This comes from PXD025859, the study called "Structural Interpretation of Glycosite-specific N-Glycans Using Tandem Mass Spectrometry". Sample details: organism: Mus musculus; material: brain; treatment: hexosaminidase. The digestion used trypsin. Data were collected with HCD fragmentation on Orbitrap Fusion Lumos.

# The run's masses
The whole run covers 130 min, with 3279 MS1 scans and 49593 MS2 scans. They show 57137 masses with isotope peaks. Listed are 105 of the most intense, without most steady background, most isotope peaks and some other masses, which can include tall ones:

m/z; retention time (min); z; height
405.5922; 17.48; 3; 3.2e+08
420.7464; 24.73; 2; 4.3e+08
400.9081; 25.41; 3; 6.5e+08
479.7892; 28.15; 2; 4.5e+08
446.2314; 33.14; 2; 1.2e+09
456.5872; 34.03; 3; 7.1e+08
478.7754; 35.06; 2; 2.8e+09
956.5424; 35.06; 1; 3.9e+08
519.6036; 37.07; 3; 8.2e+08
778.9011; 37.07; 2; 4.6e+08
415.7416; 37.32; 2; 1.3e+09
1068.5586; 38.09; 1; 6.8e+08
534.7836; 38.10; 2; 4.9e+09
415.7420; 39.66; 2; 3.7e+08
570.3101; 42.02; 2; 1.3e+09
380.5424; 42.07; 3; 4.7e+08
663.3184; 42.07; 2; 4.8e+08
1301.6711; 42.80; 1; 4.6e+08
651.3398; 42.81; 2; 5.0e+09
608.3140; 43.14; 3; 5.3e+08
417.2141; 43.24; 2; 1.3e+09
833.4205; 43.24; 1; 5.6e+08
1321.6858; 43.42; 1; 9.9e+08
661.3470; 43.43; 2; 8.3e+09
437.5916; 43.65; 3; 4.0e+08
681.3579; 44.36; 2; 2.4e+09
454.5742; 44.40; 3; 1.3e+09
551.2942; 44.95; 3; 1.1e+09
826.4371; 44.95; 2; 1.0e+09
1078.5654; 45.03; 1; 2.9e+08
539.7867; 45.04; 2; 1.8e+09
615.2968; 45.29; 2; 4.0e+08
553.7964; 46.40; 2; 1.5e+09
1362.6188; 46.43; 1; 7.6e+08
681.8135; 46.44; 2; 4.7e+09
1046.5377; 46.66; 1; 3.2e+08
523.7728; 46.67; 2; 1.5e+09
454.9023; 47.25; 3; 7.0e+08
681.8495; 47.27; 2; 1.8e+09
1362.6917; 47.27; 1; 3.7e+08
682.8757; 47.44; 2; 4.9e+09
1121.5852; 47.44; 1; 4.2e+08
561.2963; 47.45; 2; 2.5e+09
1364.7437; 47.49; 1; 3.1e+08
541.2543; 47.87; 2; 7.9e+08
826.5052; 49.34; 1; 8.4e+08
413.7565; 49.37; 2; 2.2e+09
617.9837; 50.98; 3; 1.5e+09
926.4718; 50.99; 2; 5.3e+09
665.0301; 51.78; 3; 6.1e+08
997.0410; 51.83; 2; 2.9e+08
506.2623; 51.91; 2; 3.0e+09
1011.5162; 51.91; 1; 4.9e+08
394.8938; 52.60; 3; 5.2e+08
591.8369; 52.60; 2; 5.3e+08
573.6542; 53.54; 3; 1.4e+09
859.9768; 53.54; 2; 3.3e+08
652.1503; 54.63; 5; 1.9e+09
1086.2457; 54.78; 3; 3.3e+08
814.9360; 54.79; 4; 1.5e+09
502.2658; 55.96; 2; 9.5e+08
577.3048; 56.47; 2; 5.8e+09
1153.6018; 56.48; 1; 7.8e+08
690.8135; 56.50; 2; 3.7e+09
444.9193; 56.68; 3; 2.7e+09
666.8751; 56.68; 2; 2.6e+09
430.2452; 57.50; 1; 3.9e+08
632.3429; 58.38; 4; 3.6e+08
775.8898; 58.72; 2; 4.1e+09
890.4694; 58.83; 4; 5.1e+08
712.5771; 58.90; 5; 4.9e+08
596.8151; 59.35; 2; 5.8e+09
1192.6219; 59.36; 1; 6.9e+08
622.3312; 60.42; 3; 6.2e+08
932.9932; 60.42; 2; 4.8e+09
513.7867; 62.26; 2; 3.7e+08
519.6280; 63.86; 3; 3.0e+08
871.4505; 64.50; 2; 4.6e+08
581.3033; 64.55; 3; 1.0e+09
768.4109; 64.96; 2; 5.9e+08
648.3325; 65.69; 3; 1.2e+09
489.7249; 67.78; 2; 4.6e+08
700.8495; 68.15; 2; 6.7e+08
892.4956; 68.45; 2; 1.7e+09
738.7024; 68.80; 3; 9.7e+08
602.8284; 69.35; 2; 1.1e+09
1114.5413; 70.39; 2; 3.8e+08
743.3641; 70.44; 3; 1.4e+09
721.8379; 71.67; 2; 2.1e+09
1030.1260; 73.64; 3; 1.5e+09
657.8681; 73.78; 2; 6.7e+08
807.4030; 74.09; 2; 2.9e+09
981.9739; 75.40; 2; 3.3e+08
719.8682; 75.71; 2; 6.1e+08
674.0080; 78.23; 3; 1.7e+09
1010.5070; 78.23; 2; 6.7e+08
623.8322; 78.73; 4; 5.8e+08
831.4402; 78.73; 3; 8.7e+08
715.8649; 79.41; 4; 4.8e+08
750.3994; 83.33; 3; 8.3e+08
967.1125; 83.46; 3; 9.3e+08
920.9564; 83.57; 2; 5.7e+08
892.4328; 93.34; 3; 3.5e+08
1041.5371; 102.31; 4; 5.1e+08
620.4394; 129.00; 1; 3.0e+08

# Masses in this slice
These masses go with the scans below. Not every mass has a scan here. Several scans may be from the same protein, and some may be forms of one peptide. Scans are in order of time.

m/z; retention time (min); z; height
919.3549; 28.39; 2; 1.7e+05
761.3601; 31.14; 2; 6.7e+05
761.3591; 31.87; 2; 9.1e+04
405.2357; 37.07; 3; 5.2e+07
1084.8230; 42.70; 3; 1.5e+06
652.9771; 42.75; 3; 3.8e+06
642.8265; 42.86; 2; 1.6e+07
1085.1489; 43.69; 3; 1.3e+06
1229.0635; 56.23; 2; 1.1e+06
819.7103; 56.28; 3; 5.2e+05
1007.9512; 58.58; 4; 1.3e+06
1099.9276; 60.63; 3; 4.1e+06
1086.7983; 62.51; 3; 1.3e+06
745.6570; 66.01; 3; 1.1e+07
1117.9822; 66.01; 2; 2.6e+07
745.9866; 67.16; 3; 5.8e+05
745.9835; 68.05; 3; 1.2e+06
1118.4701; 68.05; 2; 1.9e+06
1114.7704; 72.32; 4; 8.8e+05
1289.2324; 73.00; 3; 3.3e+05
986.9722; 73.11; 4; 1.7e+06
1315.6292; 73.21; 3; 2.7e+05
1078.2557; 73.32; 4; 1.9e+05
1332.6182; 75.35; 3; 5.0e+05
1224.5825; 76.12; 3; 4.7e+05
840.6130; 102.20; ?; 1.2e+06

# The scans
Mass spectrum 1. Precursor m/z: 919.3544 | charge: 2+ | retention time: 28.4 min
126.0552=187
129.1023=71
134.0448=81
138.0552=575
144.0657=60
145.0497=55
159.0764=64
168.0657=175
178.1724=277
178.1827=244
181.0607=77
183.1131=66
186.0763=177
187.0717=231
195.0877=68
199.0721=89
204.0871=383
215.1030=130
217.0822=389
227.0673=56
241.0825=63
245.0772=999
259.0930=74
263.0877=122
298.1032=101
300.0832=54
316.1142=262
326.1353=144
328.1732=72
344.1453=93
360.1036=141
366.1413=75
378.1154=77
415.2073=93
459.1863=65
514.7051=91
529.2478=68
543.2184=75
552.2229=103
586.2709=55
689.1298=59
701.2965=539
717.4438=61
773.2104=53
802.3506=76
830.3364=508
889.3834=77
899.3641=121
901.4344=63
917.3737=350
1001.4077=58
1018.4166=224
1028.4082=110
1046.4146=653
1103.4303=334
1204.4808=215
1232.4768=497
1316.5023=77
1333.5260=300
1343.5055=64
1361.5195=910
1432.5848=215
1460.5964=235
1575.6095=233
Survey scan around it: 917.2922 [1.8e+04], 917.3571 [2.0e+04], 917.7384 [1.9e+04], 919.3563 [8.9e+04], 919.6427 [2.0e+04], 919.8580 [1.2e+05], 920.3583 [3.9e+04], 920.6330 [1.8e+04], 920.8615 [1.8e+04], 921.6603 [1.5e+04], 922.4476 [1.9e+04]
Peak annotations: 134.0448 = y1 | 263.0877 = y2 | 378.1154 = y3 | 328.1732 = b4 | 415.2073 = b5 | 529.2478 = b7 | 586.2709 = b8 | 701.2965 = b9 | 830.3364 = b10 | 917.3737 = b11 | 459.1863 = b11 2+ | 1046.4146 = b12 | 1103.4303 = b13 | 552.2229 = b13 2+ | 1232.4768 = b14 | 1361.5195 = b15 | 1460.5964 = b16 | 1575.6095 = b17 | 245.0772 = y2-H2O | 360.1036 = y3-H2O | 899.3641 = b11-H2O | 1028.4082 = b12-H2O | 514.7051 = b12-H2O 2+ | 543.2184 = b13-H2O 2+ | 1343.5055 = b15-H2O | 1018.4166 = a12 | 1204.4808 = a14 | 1333.5260 = a15 | 159.0764 = internal-EG-CO | 187.0717 = internal-EG | 199.0721 = internal-ES-H2O | 215.1030 = internal-VD | 217.0822 = internal-ES | 241.0825 = internal-EE-H2O | 259.0930 = internal-EE | 298.1032 = internal-EGE-H2O | 316.1142 = internal-EGE | 326.1353 = internal-EVD-H2O | 344.1453 = internal-EVD
Putative peptide: RGGGSGGGDESEGEEVDED - 99%

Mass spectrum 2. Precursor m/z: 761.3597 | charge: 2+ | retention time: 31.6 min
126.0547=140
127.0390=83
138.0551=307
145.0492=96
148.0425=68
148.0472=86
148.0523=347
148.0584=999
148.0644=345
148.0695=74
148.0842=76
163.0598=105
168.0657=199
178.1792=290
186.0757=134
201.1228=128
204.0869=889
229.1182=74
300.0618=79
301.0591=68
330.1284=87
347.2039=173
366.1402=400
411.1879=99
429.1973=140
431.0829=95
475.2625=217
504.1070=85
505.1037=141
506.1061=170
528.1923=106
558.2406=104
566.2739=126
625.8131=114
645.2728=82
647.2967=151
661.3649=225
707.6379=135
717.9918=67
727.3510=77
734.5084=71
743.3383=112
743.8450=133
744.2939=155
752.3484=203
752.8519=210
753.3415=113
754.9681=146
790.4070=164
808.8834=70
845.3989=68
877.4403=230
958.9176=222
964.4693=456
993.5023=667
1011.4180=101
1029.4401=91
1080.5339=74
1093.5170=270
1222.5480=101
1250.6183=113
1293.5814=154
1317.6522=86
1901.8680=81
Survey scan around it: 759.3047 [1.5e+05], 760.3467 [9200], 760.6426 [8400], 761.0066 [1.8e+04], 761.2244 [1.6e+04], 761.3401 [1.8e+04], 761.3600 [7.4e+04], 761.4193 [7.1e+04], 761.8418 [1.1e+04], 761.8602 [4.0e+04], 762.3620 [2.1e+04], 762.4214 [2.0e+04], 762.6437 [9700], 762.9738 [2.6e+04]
Peak annotations: 347.2039 = y3 | 475.2625 = y4 | 661.3649 = y6 | 790.4070 = y7 | 877.4403 = y8 | 964.4693 = y9 | 1093.5170 = y10 | 1222.5480 = y11 | 1293.5814 = y12 | 647.2967 = y12 2+ | 229.1182 = b2 | 429.1973 = b4 | 558.2406 = b5 | 645.2728 = b6 | 411.1879 = b4-H2O | 1029.4401 = b10-H2O | 201.1228 = a2 | 752.3484 = precursor-H2O 2+ | 330.1284 = internal-AEQ[Deamidated] | 752.8519 = precursor-H2O 2+ isotope
Putative peptide: EVAEQ[Deamidated]SSESVQTAR - 99%

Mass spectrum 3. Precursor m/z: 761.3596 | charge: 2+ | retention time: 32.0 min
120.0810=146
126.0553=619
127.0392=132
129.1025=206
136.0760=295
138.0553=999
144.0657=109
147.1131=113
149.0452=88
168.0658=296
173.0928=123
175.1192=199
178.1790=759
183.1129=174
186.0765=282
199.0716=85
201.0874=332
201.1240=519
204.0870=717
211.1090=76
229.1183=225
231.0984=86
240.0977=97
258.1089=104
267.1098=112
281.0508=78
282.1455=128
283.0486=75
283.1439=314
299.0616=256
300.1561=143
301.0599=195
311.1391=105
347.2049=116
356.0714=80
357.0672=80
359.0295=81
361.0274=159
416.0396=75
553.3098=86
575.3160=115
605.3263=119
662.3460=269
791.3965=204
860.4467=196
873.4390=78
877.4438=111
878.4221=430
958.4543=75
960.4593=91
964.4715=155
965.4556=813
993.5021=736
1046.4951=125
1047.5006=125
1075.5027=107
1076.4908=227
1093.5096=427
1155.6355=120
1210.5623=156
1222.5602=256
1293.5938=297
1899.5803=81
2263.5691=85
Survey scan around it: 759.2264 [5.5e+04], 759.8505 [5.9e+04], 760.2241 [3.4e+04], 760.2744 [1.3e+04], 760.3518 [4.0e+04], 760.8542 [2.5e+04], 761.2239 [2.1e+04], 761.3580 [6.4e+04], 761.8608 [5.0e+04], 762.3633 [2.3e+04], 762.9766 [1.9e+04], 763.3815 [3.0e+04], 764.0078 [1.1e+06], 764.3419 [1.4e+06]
Same precursor as scan 2 and at about the same time. A modification may sit on another residue here, which would move the fragments between the two sites. Recurring here: scan 2's b2, y3, y10, y11 and y12.
Peak annotations: 175.1192 = y1 | 347.2049 = y3 | 575.3160 = y5 | 662.3460 = y6 | 791.3965 = y7 | 878.4221 = y8 | 965.4556 = y9 | 1093.5096 = y10 | 1222.5602 = y11 | 1293.5938 = y12 | 229.1183 = b2 | 300.1561 = b3 | 1075.5027 = y10-H2O | 1076.4908 = y10-NH3 | 211.1090 = b2-H2O | 282.1455 = b3-H2O | 201.1240 = a2
Putative peptide: EVAEQSSESVQ[Deamidated]TAR - 98%

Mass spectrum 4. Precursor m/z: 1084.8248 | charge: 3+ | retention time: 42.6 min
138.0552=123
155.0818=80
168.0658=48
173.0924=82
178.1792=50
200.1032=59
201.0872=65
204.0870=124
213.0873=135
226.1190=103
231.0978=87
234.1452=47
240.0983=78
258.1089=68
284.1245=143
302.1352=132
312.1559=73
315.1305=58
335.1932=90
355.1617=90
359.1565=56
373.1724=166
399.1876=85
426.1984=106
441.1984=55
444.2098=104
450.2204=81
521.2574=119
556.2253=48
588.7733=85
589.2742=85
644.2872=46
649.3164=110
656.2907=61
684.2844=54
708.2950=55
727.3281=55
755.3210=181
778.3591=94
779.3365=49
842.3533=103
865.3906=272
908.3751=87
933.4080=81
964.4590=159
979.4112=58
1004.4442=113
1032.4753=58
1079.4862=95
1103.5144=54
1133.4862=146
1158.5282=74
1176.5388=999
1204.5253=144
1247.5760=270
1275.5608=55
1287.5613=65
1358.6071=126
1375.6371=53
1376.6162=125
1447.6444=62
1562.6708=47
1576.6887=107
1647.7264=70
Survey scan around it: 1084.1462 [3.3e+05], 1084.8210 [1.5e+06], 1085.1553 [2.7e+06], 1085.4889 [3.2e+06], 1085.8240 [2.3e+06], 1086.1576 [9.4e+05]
Peak annotations: 234.1452 = y2 | 335.1932 = y3 | 450.2204 = y4 | 521.2574 = y5 | 649.3164 = y6 | 778.3591 = y7 | 865.3906 = y8 | 964.4590 = y9 | 1079.4862 = y10 | 1176.5388 = y11 | 588.7733 = y11 2+ | 1375.6371 = y13 | 173.0924 = b2 | 302.1352 = b3 | 373.1724 = b4 | 444.2098 = b5 | 1032.4753 = b10 | 1103.5144 = b11 | 1247.5760 = b13 | 1376.6162 = b14 | 1447.6444 = b15 | 1576.6887 = b16 | 1647.7264 = b17 | 1158.5282 = y11-H2O | 155.0818 = b2-H2O | 284.1245 = b3-H2O | 355.1617 = b4-H2O | 426.1984 = b5-H2O | 1358.6071 = b14-H2O | 200.1032 = internal-QA | 201.0872 = internal-EA | 213.0873 = internal-PD | 226.1190 = internal-PQ | 231.0978 = internal-TE | 240.0983 = internal-EQ-H2O | 258.1089 = internal-EQ | 312.1559 = internal-PDV | 315.1305 = internal-QAD | 359.1565 = internal-TEQ | 399.1876 = internal-PDVS | 589.2742 = internal-PQPHE | 656.2907 = internal-PDVSEQ
Putative peptide: ATEAAPQPHEASGEAEATEQAPDVSEQADTSK - 99%

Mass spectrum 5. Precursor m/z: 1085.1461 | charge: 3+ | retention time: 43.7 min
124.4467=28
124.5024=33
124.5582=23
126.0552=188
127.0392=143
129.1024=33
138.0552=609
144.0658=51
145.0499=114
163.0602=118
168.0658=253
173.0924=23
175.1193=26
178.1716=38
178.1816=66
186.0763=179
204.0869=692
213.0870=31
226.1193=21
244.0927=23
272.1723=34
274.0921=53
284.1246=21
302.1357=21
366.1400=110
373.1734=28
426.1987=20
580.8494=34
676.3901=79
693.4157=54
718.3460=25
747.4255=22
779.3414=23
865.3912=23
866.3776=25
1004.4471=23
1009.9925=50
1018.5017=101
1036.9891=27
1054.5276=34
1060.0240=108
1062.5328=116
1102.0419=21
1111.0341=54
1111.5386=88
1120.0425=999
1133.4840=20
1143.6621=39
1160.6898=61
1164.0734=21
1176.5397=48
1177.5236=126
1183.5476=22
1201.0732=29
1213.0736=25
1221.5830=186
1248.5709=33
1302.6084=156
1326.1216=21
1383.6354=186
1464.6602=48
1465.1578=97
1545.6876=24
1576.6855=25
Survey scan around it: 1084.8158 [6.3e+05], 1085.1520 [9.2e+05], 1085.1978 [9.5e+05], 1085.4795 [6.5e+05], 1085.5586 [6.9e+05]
Peak annotations: -
Putative peptide: none found

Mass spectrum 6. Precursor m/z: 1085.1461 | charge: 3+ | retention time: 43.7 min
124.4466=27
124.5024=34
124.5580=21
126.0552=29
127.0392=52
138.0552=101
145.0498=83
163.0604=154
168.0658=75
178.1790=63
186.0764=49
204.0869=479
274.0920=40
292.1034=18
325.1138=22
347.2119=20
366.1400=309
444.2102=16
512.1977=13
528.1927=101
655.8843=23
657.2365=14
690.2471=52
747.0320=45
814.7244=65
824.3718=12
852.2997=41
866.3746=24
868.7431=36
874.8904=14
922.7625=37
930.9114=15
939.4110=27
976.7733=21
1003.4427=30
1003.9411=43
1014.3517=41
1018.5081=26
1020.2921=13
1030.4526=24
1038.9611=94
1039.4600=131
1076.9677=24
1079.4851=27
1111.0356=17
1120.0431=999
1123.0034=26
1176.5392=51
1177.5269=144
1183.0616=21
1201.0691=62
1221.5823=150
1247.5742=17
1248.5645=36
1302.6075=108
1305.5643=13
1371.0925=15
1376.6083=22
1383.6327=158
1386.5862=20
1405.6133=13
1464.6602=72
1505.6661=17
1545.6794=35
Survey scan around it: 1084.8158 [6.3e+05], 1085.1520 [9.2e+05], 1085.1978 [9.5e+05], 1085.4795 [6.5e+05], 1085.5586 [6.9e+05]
Peak annotations: -
Putative peptide: no peptide assigned

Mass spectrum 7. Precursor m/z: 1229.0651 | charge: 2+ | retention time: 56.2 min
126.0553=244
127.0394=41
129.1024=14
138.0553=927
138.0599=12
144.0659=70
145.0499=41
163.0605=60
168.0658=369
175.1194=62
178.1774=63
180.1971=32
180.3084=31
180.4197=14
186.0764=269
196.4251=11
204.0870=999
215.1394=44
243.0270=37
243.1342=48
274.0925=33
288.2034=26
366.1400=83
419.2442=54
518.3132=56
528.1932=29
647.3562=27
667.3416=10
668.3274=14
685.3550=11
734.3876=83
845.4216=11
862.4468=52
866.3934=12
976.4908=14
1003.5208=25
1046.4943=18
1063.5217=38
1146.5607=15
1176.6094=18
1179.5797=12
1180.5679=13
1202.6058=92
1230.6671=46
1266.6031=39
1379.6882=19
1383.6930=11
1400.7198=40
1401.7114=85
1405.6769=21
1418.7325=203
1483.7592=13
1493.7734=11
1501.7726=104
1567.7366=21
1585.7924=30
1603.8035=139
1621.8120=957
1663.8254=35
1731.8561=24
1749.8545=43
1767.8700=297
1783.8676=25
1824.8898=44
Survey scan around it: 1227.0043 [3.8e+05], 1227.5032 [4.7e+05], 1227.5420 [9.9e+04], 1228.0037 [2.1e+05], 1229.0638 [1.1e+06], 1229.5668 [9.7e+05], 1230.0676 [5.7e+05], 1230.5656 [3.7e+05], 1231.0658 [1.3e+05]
Peak annotations: 175.1194 = y1 | 288.2034 = y2 | 419.2442 = y3 | 518.3132 = y4 | 647.3562 = y5 | 734.3876 = y6 | 862.4468 = y7 | 976.4908 = y8 | 1063.5217 = y9 | 1176.6094 = y10 | 243.1342 = b2 | 685.3550 = b6 | 845.4216 = y7-NH3 | 1046.4943 = y9-NH3 | 667.3416 = b6-H2O | 668.3274 = b6-NH3 | 215.1394 = a2 | 138.0553 = HexNAc fragment oxonium | 144.0659 = HexNAc fragment oxonium | 168.0658 = HexNAc-2H2O oxonium | 186.0764 = HexNAc-H2O oxonium | 204.0870 = HexNAc oxonium | 366.1400 = HexHexNAc oxonium | 528.1932 = Hex2HexNAc oxonium | 1418.7325 = Y0 | 1621.8120 = Y1 | 1767.8700 = Y1+Fuc | 1824.8898 = Y2
Putative peptide: ELLSN[Glycan:HexNAc2Hex3Fuc1]QSEVMLR - 90%

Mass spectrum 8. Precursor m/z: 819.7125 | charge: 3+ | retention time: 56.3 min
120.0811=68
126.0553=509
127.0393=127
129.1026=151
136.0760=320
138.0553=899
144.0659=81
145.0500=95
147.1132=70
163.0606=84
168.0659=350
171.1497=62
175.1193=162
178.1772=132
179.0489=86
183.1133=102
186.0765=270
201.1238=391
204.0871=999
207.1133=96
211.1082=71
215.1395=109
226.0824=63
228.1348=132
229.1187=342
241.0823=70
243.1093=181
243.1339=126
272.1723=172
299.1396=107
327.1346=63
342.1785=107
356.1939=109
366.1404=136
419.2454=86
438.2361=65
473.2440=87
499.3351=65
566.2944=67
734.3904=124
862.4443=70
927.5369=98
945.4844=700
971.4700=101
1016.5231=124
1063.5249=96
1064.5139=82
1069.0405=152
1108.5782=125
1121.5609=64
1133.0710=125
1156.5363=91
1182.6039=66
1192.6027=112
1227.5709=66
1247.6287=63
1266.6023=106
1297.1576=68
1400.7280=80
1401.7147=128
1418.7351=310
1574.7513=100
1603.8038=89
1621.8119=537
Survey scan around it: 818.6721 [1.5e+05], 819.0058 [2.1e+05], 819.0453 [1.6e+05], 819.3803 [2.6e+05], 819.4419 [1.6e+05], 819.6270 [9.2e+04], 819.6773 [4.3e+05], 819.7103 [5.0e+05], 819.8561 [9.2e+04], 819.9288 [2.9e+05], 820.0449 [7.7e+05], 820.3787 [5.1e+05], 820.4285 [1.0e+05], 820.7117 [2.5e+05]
Peak annotations: 175.1193 = y1 | 419.2454 = y3 | 734.3904 = y6 | 862.4443 = y7 | 1063.5249 = y9 | 243.1339 = b2 | 215.1395 = a2 | 138.0553 = HexNAc fragment oxonium | 144.0659 = HexNAc fragment oxonium | 168.0659 = HexNAc-2H2O oxonium | 186.0765 = HexNAc-H2O oxonium | 204.0871 = HexNAc oxonium | 366.1404 = HexHexNAc oxonium | 1418.7351 = Y0 | 1621.8119 = Y1 | 183.1133 = internal-LS-H2O | 201.1238 = internal-LS | 211.1082 = internal-EV-H2O | 229.1187 = internal-EV | 243.1093 = internal-NQ | 473.2440 = internal-EVML
Putative peptide: ELLSN[Glycan:HexNAc2Hex3Fuc1]QSEVMLR - 90%

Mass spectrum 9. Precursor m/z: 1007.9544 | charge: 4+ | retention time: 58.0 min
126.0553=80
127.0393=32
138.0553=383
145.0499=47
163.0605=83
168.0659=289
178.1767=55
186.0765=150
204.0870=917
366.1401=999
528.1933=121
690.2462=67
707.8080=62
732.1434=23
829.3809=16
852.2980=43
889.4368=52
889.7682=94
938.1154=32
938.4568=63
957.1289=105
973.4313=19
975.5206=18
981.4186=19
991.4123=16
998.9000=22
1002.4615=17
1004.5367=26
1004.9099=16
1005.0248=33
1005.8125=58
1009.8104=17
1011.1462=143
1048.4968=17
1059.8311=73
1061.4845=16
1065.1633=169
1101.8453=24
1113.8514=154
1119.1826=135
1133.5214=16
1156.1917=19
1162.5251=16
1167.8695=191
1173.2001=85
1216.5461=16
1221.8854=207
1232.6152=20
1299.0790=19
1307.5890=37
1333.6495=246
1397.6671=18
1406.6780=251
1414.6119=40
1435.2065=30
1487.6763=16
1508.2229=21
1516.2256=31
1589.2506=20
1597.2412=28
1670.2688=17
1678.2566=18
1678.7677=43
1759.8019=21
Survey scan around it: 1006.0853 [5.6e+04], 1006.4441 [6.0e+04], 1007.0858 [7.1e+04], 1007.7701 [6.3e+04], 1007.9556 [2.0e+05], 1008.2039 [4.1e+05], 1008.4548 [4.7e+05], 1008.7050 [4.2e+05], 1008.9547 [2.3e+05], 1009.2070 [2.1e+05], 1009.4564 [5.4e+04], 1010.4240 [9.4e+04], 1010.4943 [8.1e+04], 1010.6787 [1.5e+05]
Peak annotations: -
Putative peptide: unidentified

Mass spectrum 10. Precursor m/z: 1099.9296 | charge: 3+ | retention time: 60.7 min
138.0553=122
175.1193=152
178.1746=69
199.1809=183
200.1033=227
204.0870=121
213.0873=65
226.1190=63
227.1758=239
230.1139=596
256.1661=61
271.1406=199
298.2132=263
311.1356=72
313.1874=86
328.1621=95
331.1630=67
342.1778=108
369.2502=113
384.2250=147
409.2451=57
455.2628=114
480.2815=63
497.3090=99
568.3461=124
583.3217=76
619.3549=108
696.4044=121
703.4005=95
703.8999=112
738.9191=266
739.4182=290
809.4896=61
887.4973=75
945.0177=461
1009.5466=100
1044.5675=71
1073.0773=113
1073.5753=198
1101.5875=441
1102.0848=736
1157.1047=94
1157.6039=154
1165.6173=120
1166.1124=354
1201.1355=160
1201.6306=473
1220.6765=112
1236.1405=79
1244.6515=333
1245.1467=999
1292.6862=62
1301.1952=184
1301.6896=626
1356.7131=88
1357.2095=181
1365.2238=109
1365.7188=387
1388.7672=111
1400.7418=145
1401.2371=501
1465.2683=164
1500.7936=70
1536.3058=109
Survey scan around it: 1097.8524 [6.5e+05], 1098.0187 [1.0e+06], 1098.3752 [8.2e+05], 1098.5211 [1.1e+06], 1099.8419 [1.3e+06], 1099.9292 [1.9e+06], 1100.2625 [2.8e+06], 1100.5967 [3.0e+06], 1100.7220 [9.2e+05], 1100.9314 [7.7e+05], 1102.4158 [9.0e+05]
Peak annotations: 175.1193 = y1 | 887.4973 = y8 | 619.3549 = y11 2+ | 703.4005 = y13 2+ | 738.9191 = y14 2+ | 945.0177 = y18 2+ | 1044.5675 = y20 2+ | 1073.0773 = y21 2+ | 1101.5875 = y22 2+ | 1166.1124 = y23 2+ | 1201.6306 = y24 2+ | 1245.1467 = y25 2+ | 1301.6896 = y26 2+ | 1365.7188 = y27 2+ | 1401.2371 = y28 2+ | 1465.2683 = y29 2+ | 1500.7936 = y30 2+ | 1536.3058 = y31 2+ | 227.1758 = b2 | 298.2132 = b3 | 369.2502 = b4 | 497.3090 = b5 | 568.3461 = b6 | 696.4044 = b7 | 809.4896 = b8 | 1220.6765 = y11-NH3 | 1388.7672 = y13-NH3 | 1157.1047 = y23-H2O 2+ | 1157.6039 = y23-NH3 2+ | 1236.1405 = y25-H2O 2+ | 1292.6862 = y26-H2O 2+ | 1356.7131 = y27-H2O 2+ | 1357.2095 = y27-NH3 2+ | 480.2815 = b5-NH3 | 199.1809 = a2 | 200.1033 = internal-AQ | 226.1190 = internal-QP | 230.1139 = internal-TQ | 256.1661 = internal-LAA | 271.1406 = internal-AAQ | 313.1874 = internal-AQL | 328.1621 = internal-QAQ | 342.1778 = internal-AAQA | 384.2250 = internal-LAAQ | 703.8999 = y13 2+ isotope | 739.4182 = y14 2+ isotope | 1073.5753 = y21 2+ isotope | 1102.0848 = y22 2+ isotope
Putative peptide: ILAAQAQLSAQ[Deamidated]GGAQPSVEAPAPPRPTATQLTR - 75%; ILAAQAQLSAQGGAQ[Deamidated]PSVEAPAPPRPTATQLTR - 15%

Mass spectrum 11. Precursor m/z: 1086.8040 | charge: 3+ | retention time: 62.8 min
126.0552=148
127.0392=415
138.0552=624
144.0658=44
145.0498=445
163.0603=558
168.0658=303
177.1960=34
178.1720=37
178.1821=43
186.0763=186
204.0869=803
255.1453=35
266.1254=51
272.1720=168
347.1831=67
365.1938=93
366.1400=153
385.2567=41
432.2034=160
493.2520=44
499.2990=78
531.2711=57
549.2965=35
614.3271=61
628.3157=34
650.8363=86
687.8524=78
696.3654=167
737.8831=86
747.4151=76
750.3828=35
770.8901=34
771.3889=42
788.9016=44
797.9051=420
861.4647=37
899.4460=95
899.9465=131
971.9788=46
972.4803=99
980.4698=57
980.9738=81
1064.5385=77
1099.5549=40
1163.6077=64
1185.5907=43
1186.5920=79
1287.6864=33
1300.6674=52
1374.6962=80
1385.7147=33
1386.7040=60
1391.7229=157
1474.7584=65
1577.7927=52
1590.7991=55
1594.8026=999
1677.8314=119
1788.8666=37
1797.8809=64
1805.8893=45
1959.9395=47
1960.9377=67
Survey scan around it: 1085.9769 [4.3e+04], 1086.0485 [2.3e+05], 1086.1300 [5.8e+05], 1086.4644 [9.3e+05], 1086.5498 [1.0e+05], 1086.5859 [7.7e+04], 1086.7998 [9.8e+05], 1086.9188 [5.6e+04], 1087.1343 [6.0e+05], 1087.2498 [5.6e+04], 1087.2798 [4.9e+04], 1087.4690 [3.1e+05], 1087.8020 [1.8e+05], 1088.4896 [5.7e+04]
Peak annotations: 272.1720 = y2 | 385.2567 = y3 | 747.4151 = y7 | 861.4647 = y8 | 549.2965 = y10 2+ | 432.2034 = b3 | 531.2711 = b4 | 255.1453 = y2-NH3 | 138.0552 = HexNAc fragment oxonium | 144.0658 = HexNAc fragment oxonium | 168.0658 = HexNAc-2H2O oxonium | 186.0763 = HexNAc-H2O oxonium | 204.0869 = HexNAc oxonium | 366.1400 = HexHexNAc oxonium | 696.3654 = Y0 2+ | 797.9051 = Y1 2+ | 899.4460 = Y2 2+ | 980.4698 = Y3 2+ | 1391.7229 = Y0 | 1594.8026 = Y1 | 1797.8809 = Y2 | 1959.9395 = Y3 | 899.9465 = Y2 2+ isotope | 980.9738 = Y3 2+ isotope | 1960.9377 = Y3 isotope
Putative peptide: FFHVN[Glycan:HexNAc6Hex4]GSAFLPR - 90%

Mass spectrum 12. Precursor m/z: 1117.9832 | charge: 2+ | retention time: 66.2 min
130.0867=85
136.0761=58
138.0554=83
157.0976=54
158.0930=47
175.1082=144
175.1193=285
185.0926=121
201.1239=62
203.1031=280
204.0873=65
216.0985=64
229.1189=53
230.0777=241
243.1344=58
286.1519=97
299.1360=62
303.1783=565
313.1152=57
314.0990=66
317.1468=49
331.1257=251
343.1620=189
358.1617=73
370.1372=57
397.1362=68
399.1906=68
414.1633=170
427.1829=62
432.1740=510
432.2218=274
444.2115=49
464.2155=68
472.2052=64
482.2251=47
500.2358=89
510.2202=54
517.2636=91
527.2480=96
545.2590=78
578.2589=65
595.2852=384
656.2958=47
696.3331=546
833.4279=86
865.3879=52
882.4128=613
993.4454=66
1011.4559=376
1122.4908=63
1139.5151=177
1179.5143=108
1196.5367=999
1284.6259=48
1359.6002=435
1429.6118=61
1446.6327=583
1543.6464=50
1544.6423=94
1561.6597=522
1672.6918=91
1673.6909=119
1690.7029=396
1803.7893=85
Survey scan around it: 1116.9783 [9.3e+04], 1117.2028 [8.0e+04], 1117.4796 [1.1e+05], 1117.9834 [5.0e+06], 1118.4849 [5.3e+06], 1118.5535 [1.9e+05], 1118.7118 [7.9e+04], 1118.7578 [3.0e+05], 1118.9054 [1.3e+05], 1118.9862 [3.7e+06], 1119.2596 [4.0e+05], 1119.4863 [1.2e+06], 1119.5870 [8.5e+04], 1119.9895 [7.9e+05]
Peak annotations: 175.1193 = y1 | 303.1783 = y2 | 432.2218 = y3 | 595.2852 = y4 | 696.3331 = y5 | 882.4128 = y6 | 1011.4559 = y7 | 1139.5151 = y8 | 1196.5367 = y9 | 1359.6002 = y10 | 1446.6327 = y11 | 1561.6597 = y12 | 1690.7029 = y13 | 1803.7893 = y14 | 203.1031 = b2 | 317.1468 = b3 | 432.1740 = b4 | 545.2590 = b5 | 158.0930 = y1-NH3 | 286.1519 = y2-NH3 | 578.2589 = y4-NH3 | 865.3879 = y6-NH3 | 993.4454 = y7-H2O | 1122.4908 = y8-NH3 | 1179.5143 = y9-NH3 | 1429.6118 = y11-NH3 | 1543.6464 = y12-H2O | 1544.6423 = y12-NH3 | 1672.6918 = y13-H2O | 1673.6909 = y13-NH3 | 185.0926 = b2-H2O | 299.1360 = b3-H2O | 414.1633 = b4-H2O | 527.2480 = b5-H2O | 656.2958 = b6-H2O | 175.1082 = a2 | 517.2636 = a5 | 201.1239 = internal-DL-CO | 216.0985 = internal-TN | 229.1189 = internal-DL | 230.0777 = internal-ND | 243.1344 = internal-LE | 313.1152 = internal-TND-H2O | 331.1257 = internal-TND | 343.1620 = internal-NDL | 358.1617 = internal-DLE | 444.2115 = internal-TNDL | 472.2052 = internal-NDLE | 136.0761 = Y immonium
Putative peptide: TTNDLEDSYGQEWTYEQR - 99%

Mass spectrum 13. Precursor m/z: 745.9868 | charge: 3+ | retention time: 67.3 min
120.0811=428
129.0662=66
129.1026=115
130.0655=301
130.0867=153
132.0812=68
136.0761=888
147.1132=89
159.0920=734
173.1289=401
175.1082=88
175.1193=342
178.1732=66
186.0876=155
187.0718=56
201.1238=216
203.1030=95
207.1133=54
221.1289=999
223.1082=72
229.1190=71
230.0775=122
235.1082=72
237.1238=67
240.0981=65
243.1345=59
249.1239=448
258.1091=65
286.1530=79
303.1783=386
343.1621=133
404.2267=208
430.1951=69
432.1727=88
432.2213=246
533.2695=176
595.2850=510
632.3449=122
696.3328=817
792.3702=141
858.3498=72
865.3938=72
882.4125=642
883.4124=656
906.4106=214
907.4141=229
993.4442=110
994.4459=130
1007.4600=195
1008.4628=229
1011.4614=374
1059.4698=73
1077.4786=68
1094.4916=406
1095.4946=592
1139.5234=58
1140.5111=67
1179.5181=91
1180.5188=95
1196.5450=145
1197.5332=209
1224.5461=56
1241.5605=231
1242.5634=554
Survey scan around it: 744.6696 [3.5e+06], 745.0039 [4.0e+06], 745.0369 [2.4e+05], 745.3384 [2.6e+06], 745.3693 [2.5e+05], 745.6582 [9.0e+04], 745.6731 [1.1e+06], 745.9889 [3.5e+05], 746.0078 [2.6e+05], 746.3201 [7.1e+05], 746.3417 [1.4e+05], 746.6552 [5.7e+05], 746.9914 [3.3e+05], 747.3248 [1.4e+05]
Peak annotations: 175.1193 = y1 | 303.1783 = y2 | 432.2213 = y3 | 595.2850 = y4 | 696.3328 = y5 | 882.4125 = y6 | 1011.4614 = y7 | 1139.5234 = y8 | 1196.5450 = y9 | 203.1030 = b2 | 432.1727 = b4 | 286.1530 = y2-NH3 | 865.3938 = y6-NH3 | 993.4442 = y7-H2O | 1179.5181 = y9-NH3 | 858.3498 = b8-H2O | 175.1082 = a2 | 186.0876 = internal-GQ | 201.1238 = internal-DL-CO | 229.1190 = internal-DL | 230.0775 = internal-ND | 240.0981 = internal-QE-H2O | 243.1345 = internal-LE | 258.1091 = internal-QE | 343.1621 = internal-NDL | 136.0761 = Y immonium | 159.0920 = W immonium | 883.4124 = y6 isotope | 994.4459 = y7-H2O isotope | 1180.5188 = y9-NH3 isotope
Putative peptide: TTNDLEDSYGQEWTYEQR picked at isotope +1 - 70%; TTNDLEDSYGQ[Deamidated]EWTYEQR - 15%

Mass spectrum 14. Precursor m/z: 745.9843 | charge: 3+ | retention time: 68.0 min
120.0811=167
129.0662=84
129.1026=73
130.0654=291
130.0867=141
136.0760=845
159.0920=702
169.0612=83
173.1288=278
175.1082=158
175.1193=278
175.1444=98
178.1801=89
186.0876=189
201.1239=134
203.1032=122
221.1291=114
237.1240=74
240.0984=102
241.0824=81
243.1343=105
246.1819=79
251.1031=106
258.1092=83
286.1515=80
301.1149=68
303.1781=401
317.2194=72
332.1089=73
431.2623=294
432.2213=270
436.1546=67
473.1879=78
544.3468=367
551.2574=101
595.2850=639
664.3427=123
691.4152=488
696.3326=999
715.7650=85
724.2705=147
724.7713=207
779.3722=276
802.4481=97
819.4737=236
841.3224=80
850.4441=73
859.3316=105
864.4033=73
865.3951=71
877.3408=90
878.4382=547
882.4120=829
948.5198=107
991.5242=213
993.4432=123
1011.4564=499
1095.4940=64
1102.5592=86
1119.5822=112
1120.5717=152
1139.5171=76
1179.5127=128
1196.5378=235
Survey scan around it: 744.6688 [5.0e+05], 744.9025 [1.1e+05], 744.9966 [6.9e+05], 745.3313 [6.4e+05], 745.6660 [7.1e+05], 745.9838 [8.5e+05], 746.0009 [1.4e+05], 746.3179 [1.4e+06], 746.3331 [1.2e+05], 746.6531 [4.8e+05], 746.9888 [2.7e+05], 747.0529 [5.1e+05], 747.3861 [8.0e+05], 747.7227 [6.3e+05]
Relative to scan 12, the neutral mass is about 0.98 Da heavier. Shared peaks include that scan's y2, y3, y4, y5, y6, y7, y8 and y9.
Peak annotations: 175.1193 = y1 | 303.1781 = y2 | 432.2213 = y3 | 595.2850 = y4 | 696.3326 = y5 | 882.4120 = y6 | 1011.4564 = y7 | 1139.5171 = y8 | 1196.5378 = y9 | 203.1032 = b2 | 877.3408 = b8 | 286.1515 = y2-NH3 | 864.4033 = y6-H2O | 993.4432 = y7-H2O | 1179.5127 = y9-NH3 | 859.3316 = b8-H2O | 175.1082 = a2 | 186.0876 = internal-GQ | 240.0984 = internal-QE-H2O | 243.1343 = internal-LE | 251.1031 = internal-SY | 258.1092 = internal-QE | 332.1089 = internal-TN[Deamidated]D | 473.1879 = internal-N[Deamidated]DLE | 136.0760 = Y immonium | 159.0920 = W immonium
Putative peptide: TTN[Deamidated]DLEDSYGQEWTYEQR - 90%

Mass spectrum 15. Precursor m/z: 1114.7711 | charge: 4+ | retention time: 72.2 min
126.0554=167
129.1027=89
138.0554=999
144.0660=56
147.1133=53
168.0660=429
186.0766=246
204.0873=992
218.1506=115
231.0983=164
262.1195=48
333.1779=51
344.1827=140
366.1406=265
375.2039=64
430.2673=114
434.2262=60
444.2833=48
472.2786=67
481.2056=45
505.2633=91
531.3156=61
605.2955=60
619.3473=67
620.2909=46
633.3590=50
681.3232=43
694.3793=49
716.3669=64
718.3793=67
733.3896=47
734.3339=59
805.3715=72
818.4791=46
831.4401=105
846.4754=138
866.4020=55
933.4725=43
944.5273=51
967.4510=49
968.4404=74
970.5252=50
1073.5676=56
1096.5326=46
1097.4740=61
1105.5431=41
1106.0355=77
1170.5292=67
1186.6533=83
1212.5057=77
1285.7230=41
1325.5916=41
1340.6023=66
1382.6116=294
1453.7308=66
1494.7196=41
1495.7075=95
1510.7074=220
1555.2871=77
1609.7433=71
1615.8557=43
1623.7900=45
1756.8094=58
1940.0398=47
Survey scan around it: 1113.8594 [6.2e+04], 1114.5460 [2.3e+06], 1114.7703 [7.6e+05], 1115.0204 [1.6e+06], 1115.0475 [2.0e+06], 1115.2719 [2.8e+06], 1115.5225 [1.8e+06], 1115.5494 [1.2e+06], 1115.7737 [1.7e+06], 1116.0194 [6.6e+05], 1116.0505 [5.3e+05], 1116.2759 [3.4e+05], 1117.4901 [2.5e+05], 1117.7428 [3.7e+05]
Peak annotations: -
Putative peptide: not identified

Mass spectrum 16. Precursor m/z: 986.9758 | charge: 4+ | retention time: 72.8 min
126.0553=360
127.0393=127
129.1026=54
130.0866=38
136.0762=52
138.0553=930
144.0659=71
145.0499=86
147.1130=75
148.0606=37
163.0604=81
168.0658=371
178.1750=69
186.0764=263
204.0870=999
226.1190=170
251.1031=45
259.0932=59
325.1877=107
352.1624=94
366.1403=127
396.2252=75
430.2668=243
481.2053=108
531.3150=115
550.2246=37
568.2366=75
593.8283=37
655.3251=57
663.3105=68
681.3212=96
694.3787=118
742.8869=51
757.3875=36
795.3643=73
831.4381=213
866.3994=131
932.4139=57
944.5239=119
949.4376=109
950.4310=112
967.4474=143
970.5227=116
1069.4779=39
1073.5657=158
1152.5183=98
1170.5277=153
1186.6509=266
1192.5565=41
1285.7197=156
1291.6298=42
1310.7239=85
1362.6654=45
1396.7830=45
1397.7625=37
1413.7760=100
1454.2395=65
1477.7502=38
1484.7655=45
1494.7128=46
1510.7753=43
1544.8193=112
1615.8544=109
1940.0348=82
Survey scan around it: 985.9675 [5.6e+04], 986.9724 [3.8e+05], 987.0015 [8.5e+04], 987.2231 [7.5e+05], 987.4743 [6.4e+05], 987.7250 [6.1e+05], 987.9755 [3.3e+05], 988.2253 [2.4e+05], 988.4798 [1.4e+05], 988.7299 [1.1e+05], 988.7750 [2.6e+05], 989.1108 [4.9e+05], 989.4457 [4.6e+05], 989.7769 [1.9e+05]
Peak annotations: -
Putative peptide: unassigned

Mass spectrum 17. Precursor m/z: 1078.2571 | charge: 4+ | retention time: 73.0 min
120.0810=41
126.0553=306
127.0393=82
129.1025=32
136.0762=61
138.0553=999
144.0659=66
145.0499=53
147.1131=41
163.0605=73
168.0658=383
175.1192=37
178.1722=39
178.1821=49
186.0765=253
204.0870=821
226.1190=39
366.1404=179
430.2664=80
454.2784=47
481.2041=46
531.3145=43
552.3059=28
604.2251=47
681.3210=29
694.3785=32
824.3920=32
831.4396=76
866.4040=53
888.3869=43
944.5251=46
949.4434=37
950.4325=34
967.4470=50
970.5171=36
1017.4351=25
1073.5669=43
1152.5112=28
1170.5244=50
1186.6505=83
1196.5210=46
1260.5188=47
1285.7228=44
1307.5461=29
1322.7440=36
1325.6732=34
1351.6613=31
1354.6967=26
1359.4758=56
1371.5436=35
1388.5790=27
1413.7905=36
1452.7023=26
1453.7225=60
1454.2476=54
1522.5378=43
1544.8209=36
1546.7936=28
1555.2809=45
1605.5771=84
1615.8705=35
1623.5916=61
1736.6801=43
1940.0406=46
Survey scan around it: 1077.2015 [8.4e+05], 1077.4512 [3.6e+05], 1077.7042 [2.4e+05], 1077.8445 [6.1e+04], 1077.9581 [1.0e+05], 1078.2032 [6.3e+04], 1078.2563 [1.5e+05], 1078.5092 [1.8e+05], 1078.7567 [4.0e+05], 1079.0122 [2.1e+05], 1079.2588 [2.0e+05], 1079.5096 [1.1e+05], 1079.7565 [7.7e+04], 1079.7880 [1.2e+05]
Peak annotations: -
Putative peptide: none found

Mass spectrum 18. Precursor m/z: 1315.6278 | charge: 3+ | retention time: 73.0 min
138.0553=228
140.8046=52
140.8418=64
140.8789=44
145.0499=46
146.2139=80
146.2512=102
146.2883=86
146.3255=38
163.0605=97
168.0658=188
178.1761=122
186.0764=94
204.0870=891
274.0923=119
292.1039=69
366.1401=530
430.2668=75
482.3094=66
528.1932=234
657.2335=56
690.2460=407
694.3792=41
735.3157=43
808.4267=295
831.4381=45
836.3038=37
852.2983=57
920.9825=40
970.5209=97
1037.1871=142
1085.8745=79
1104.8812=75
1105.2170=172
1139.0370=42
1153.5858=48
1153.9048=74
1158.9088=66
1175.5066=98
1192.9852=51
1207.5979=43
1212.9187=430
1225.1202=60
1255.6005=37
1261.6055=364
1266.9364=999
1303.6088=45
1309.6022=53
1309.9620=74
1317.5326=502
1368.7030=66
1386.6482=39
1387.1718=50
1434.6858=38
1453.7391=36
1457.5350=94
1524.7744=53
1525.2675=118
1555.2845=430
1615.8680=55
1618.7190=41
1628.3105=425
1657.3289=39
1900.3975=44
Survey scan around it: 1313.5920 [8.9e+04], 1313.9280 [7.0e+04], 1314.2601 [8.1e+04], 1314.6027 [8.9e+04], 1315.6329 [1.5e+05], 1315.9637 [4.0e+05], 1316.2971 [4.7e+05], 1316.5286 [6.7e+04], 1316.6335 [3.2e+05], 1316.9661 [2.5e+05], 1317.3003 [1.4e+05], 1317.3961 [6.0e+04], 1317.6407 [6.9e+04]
Peak annotations: 430.2668 = y4 | 694.3792 = y6 | 831.4381 = y7 | 1615.8680 = y14 | 808.4267 = y14 2+ | 970.5209 = y17 2+ | 138.0553 = HexNAc fragment oxonium | 168.0658 = HexNAc-2H2O oxonium | 186.0764 = HexNAc-H2O oxonium | 204.0870 = HexNAc oxonium | 366.1401 = HexHexNAc oxonium | 528.1932 = Hex2HexNAc oxonium | 1037.1871 = Y1 3+ | 1085.8745 = Y1+Fuc 3+ | 1104.8812 = Y2 3+ | 1158.9088 = Y3 3+ | 1212.9187 = Y4 3+ | 1266.9364 = Y5 3+ | 1453.7391 = Y0 2+ | 1555.2845 = Y1 2+ | 1628.3105 = Y1+Fuc 2+ | 1105.2170 = Y2 3+ isotope
Putative peptide: VDHESLNATPQVAMQVLEIHYTPSVK carrying about 1038 Da of N-glycan of unsettled composition - 90%

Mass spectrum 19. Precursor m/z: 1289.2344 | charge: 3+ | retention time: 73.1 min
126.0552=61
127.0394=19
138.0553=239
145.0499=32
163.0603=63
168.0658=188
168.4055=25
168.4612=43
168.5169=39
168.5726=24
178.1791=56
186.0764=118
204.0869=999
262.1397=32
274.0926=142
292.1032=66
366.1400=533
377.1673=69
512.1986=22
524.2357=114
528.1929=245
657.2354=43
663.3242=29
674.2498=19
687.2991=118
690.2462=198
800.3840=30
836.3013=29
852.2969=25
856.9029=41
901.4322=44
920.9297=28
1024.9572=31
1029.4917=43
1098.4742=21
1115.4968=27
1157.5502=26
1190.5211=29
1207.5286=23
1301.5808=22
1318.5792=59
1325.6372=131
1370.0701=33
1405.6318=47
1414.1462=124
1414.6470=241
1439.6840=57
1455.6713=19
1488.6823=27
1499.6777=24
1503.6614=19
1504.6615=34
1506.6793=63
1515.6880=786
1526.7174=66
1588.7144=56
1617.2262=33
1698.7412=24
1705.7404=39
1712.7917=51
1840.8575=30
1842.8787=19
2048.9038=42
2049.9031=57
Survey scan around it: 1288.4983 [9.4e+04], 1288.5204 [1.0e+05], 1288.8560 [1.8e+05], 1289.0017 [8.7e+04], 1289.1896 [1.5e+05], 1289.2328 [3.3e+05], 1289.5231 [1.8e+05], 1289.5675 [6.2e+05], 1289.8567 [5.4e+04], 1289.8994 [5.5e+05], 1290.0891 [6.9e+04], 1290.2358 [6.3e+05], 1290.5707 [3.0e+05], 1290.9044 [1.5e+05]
Peak annotations: 262.1397 = y2 | 377.1673 = y3 | 524.2357 = y4 | 687.2991 = y5 | 800.3840 = y6 | 901.4322 = y7 | 1029.4917 = y8 | 1157.5502 = y9 | 1325.6372 = y11 | 663.3242 = y11 2+ | 1439.6840 = y12 | 1526.7174 = y13 | 1712.7917 = y14 | 856.9029 = y14 2+ | 1840.8575 = y15 | 920.9297 = y15 2+ | 1115.4968 = b10 | 1301.5808 = b11 | 1098.4742 = b10-NH3 | 138.0553 = HexNAc fragment oxonium | 168.0658 = HexNAc-2H2O oxonium | 186.0764 = HexNAc-H2O oxonium | 204.0869 = HexNAc oxonium | 366.1400 = HexHexNAc oxonium | 512.1986 = HexHexNAcFuc oxonium | 528.1929 = Hex2HexNAc oxonium | 1414.1462 = Y0 2+ | 1515.6880 = Y1 2+ | 1588.7144 = Y1+Fuc 2+ | 1617.2262 = Y2 2+ | 1414.6470 = Y0 2+ isotope
Putative peptide: VDQNDNTSLQWSNPAQQTLYFDDK plus an N-glycan near 1038 Da; its composition is open - 90%

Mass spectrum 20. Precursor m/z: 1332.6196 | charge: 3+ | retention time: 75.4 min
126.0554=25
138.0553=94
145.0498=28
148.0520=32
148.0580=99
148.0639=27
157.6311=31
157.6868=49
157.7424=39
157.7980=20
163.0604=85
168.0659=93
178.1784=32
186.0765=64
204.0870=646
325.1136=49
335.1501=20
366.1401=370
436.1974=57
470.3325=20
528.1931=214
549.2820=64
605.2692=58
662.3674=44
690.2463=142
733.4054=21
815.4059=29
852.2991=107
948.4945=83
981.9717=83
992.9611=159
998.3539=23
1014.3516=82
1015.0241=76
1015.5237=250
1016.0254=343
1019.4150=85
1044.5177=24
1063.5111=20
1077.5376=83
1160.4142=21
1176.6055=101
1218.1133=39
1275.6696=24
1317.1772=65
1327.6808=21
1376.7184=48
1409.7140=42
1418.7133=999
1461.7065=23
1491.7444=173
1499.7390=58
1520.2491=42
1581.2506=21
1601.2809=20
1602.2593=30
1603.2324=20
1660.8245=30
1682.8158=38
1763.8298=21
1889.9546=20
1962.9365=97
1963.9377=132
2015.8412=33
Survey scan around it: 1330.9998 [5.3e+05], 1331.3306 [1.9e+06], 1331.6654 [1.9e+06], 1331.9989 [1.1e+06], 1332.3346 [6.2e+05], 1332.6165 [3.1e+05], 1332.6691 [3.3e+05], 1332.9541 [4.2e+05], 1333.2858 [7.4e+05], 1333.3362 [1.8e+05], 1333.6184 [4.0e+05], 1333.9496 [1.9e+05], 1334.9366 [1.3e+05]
Peak annotations: 335.1501 = y2 | 436.1974 = y3 | 549.2820 = y4 | 662.3674 = y5 | 733.4054 = y6 | 948.4945 = y9 | 1077.5376 = y10 | 1176.6055 = y11 | 1275.6696 = y12 | 1376.7184 = y13 | 605.2692 = b6 | 815.4059 = b8 | 1044.5177 = b10 | 138.0553 = HexNAc fragment oxonium | 168.0659 = HexNAc-2H2O oxonium | 186.0765 = HexNAc-H2O oxonium | 204.0870 = HexNAc oxonium | 366.1401 = HexHexNAc oxonium | 528.1931 = Hex2HexNAc oxonium | 1317.1772 = Y0 2+ | 1418.7133 = Y1 2+ | 1491.7444 = Y1+Fuc 2+ | 1520.2491 = Y2 2+ | 1601.2809 = Y3 2+
Putative peptide: GSQGQFPLTQNVTVVEGGTAILTC[Carbamidomethyl]R with an N-glycan of about 1363 Da, composition not settled - 90%

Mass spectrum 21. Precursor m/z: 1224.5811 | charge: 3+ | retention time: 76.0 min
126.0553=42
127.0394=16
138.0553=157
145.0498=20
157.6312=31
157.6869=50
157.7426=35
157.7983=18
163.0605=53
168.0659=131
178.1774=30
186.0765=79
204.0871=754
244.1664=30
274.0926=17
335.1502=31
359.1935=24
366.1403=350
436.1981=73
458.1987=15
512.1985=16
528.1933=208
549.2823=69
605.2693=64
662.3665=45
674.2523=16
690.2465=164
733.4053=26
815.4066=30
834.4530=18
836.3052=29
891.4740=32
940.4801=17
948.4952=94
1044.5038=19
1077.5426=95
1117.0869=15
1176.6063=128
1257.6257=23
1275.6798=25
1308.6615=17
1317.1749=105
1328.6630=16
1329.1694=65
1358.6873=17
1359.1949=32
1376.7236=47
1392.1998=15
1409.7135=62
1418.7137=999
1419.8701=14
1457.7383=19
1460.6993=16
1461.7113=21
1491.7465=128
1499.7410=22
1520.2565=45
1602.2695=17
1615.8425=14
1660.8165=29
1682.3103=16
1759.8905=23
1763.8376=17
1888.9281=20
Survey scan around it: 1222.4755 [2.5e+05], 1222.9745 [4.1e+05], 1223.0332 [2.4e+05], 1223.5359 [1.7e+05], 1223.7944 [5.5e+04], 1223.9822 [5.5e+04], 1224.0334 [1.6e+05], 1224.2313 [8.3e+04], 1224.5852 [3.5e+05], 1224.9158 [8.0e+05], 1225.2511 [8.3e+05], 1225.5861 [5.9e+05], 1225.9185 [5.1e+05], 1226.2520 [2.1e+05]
Peak annotations: 335.1502 = y2 | 436.1981 = y3 | 549.2823 = y4 | 662.3665 = y5 | 733.4053 = y6 | 834.4530 = y7 | 891.4740 = y8 | 948.4952 = y9 | 1077.5426 = y10 | 1176.6063 = y11 | 1275.6798 = y12 | 1376.7236 = y13 | 458.1987 = b5 | 605.2693 = b6 | 815.4066 = b8 | 1044.5038 = b10 | 1257.6257 = b12 | 1457.7383 = b14 | 138.0553 = HexNAc fragment oxonium | 168.0659 = HexNAc-2H2O oxonium | 186.0765 = HexNAc-H2O oxonium | 204.0871 = HexNAc oxonium | 366.1403 = HexHexNAc oxonium | 512.1985 = HexHexNAcFuc oxonium | 528.1933 = Hex2HexNAc oxonium | 1317.1749 = Y0 2+ | 1418.7137 = Y1 2+ | 1491.7465 = Y1+Fuc 2+ | 1520.2565 = Y2 2+ | 1682.3103 = Y4 2+
Putative peptide: GSQGQFPLTQN[Glycan:HexNAc2Hex3Fuc1]VTVVEGGTAILTC[Carbamidomethyl]R - 90%

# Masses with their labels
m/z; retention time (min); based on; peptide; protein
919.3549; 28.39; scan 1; RGGGSGGGDESEGEEVDED; Purb
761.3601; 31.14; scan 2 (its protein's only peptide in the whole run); EVAEQ[Deamidated]SSESVQTAR; Epn2 (rests on one peptide)
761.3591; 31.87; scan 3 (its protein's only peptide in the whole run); EVAEQSSESVQ[Deamidated]TAR; Epn2 (rests on one peptide)
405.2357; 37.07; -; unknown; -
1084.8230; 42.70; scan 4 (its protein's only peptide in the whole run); ATEAAPQPHEASGEAEATEQAPDVSEQADTSK; Ccar2 (rests on one peptide)
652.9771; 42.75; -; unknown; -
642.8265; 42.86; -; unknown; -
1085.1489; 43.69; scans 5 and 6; unknown; -
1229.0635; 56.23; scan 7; ELLSN[Glycan:HexNAc2Hex3Fuc1]QSEVMLR; Btbd17
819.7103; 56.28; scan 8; ELLSN[Glycan:HexNAc2Hex3Fuc1]QSEVMLR; Btbd17
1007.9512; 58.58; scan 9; unknown; -
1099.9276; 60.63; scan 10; ILAAQAQLSAQ[Deamidated]GGAQPSVEAPAPPRPTATQLTR (site uncertain); Slc25a22
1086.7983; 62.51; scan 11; FFHVN[Glycan:HexNAc6Hex4]GSAFLPR; Btbd17
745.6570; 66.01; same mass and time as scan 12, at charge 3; TTNDLEDSYGQEWTYEQR; Atp1a2
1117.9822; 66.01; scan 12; TTNDLEDSYGQEWTYEQR; Atp1a2
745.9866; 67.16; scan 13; TTNDLEDSYGQEWTYEQR picked at isotope +1 (uncertain); Atp1a2
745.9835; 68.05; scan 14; TTN[Deamidated]DLEDSYGQEWTYEQR; Atp1a2
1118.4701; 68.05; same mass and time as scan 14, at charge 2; TTN[Deamidated]DLEDSYGQEWTYEQR; Atp1a2
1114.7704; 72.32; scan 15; unknown; -
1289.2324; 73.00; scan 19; VDQNDNTSLQWSNPAQQTLYFDDK carrying about 1038 Da of N-glycan of unsettled composition; Cadm2
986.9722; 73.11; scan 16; unknown; -
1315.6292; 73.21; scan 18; VDHESLNATPQVAMQVLEIHYTPSVK carrying about 1038 Da of N-glycan of unsettled composition; Cadm2
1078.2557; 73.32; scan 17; unknown; -
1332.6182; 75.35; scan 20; GSQGQFPLTQNVTVVEGGTAILTC[Carbamidomethyl]R, glycosylated (about 1363 Da of glycan, composition uncertain); Cadm2
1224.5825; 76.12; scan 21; GSQGQFPLTQN[Glycan:HexNAc2Hex3Fuc1]VTVVEGGTAILTC[Carbamidomethyl]R; Cadm2
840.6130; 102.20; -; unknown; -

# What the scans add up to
- Scans 7, 8 and 11: 2 peptides of BTB/POZ domain-containing protein 17 (Btbd17, Q9DB72). These scans cover residues 96-107 and 303-314 of its 478 residues.
- Scans 18, 19, 20 and 21: 3 peptides of Cell adhesion molecule 2 (Cadm2, Q8BLQ9). These scans cover residues 21-69 and 205-230 of its 435 residues.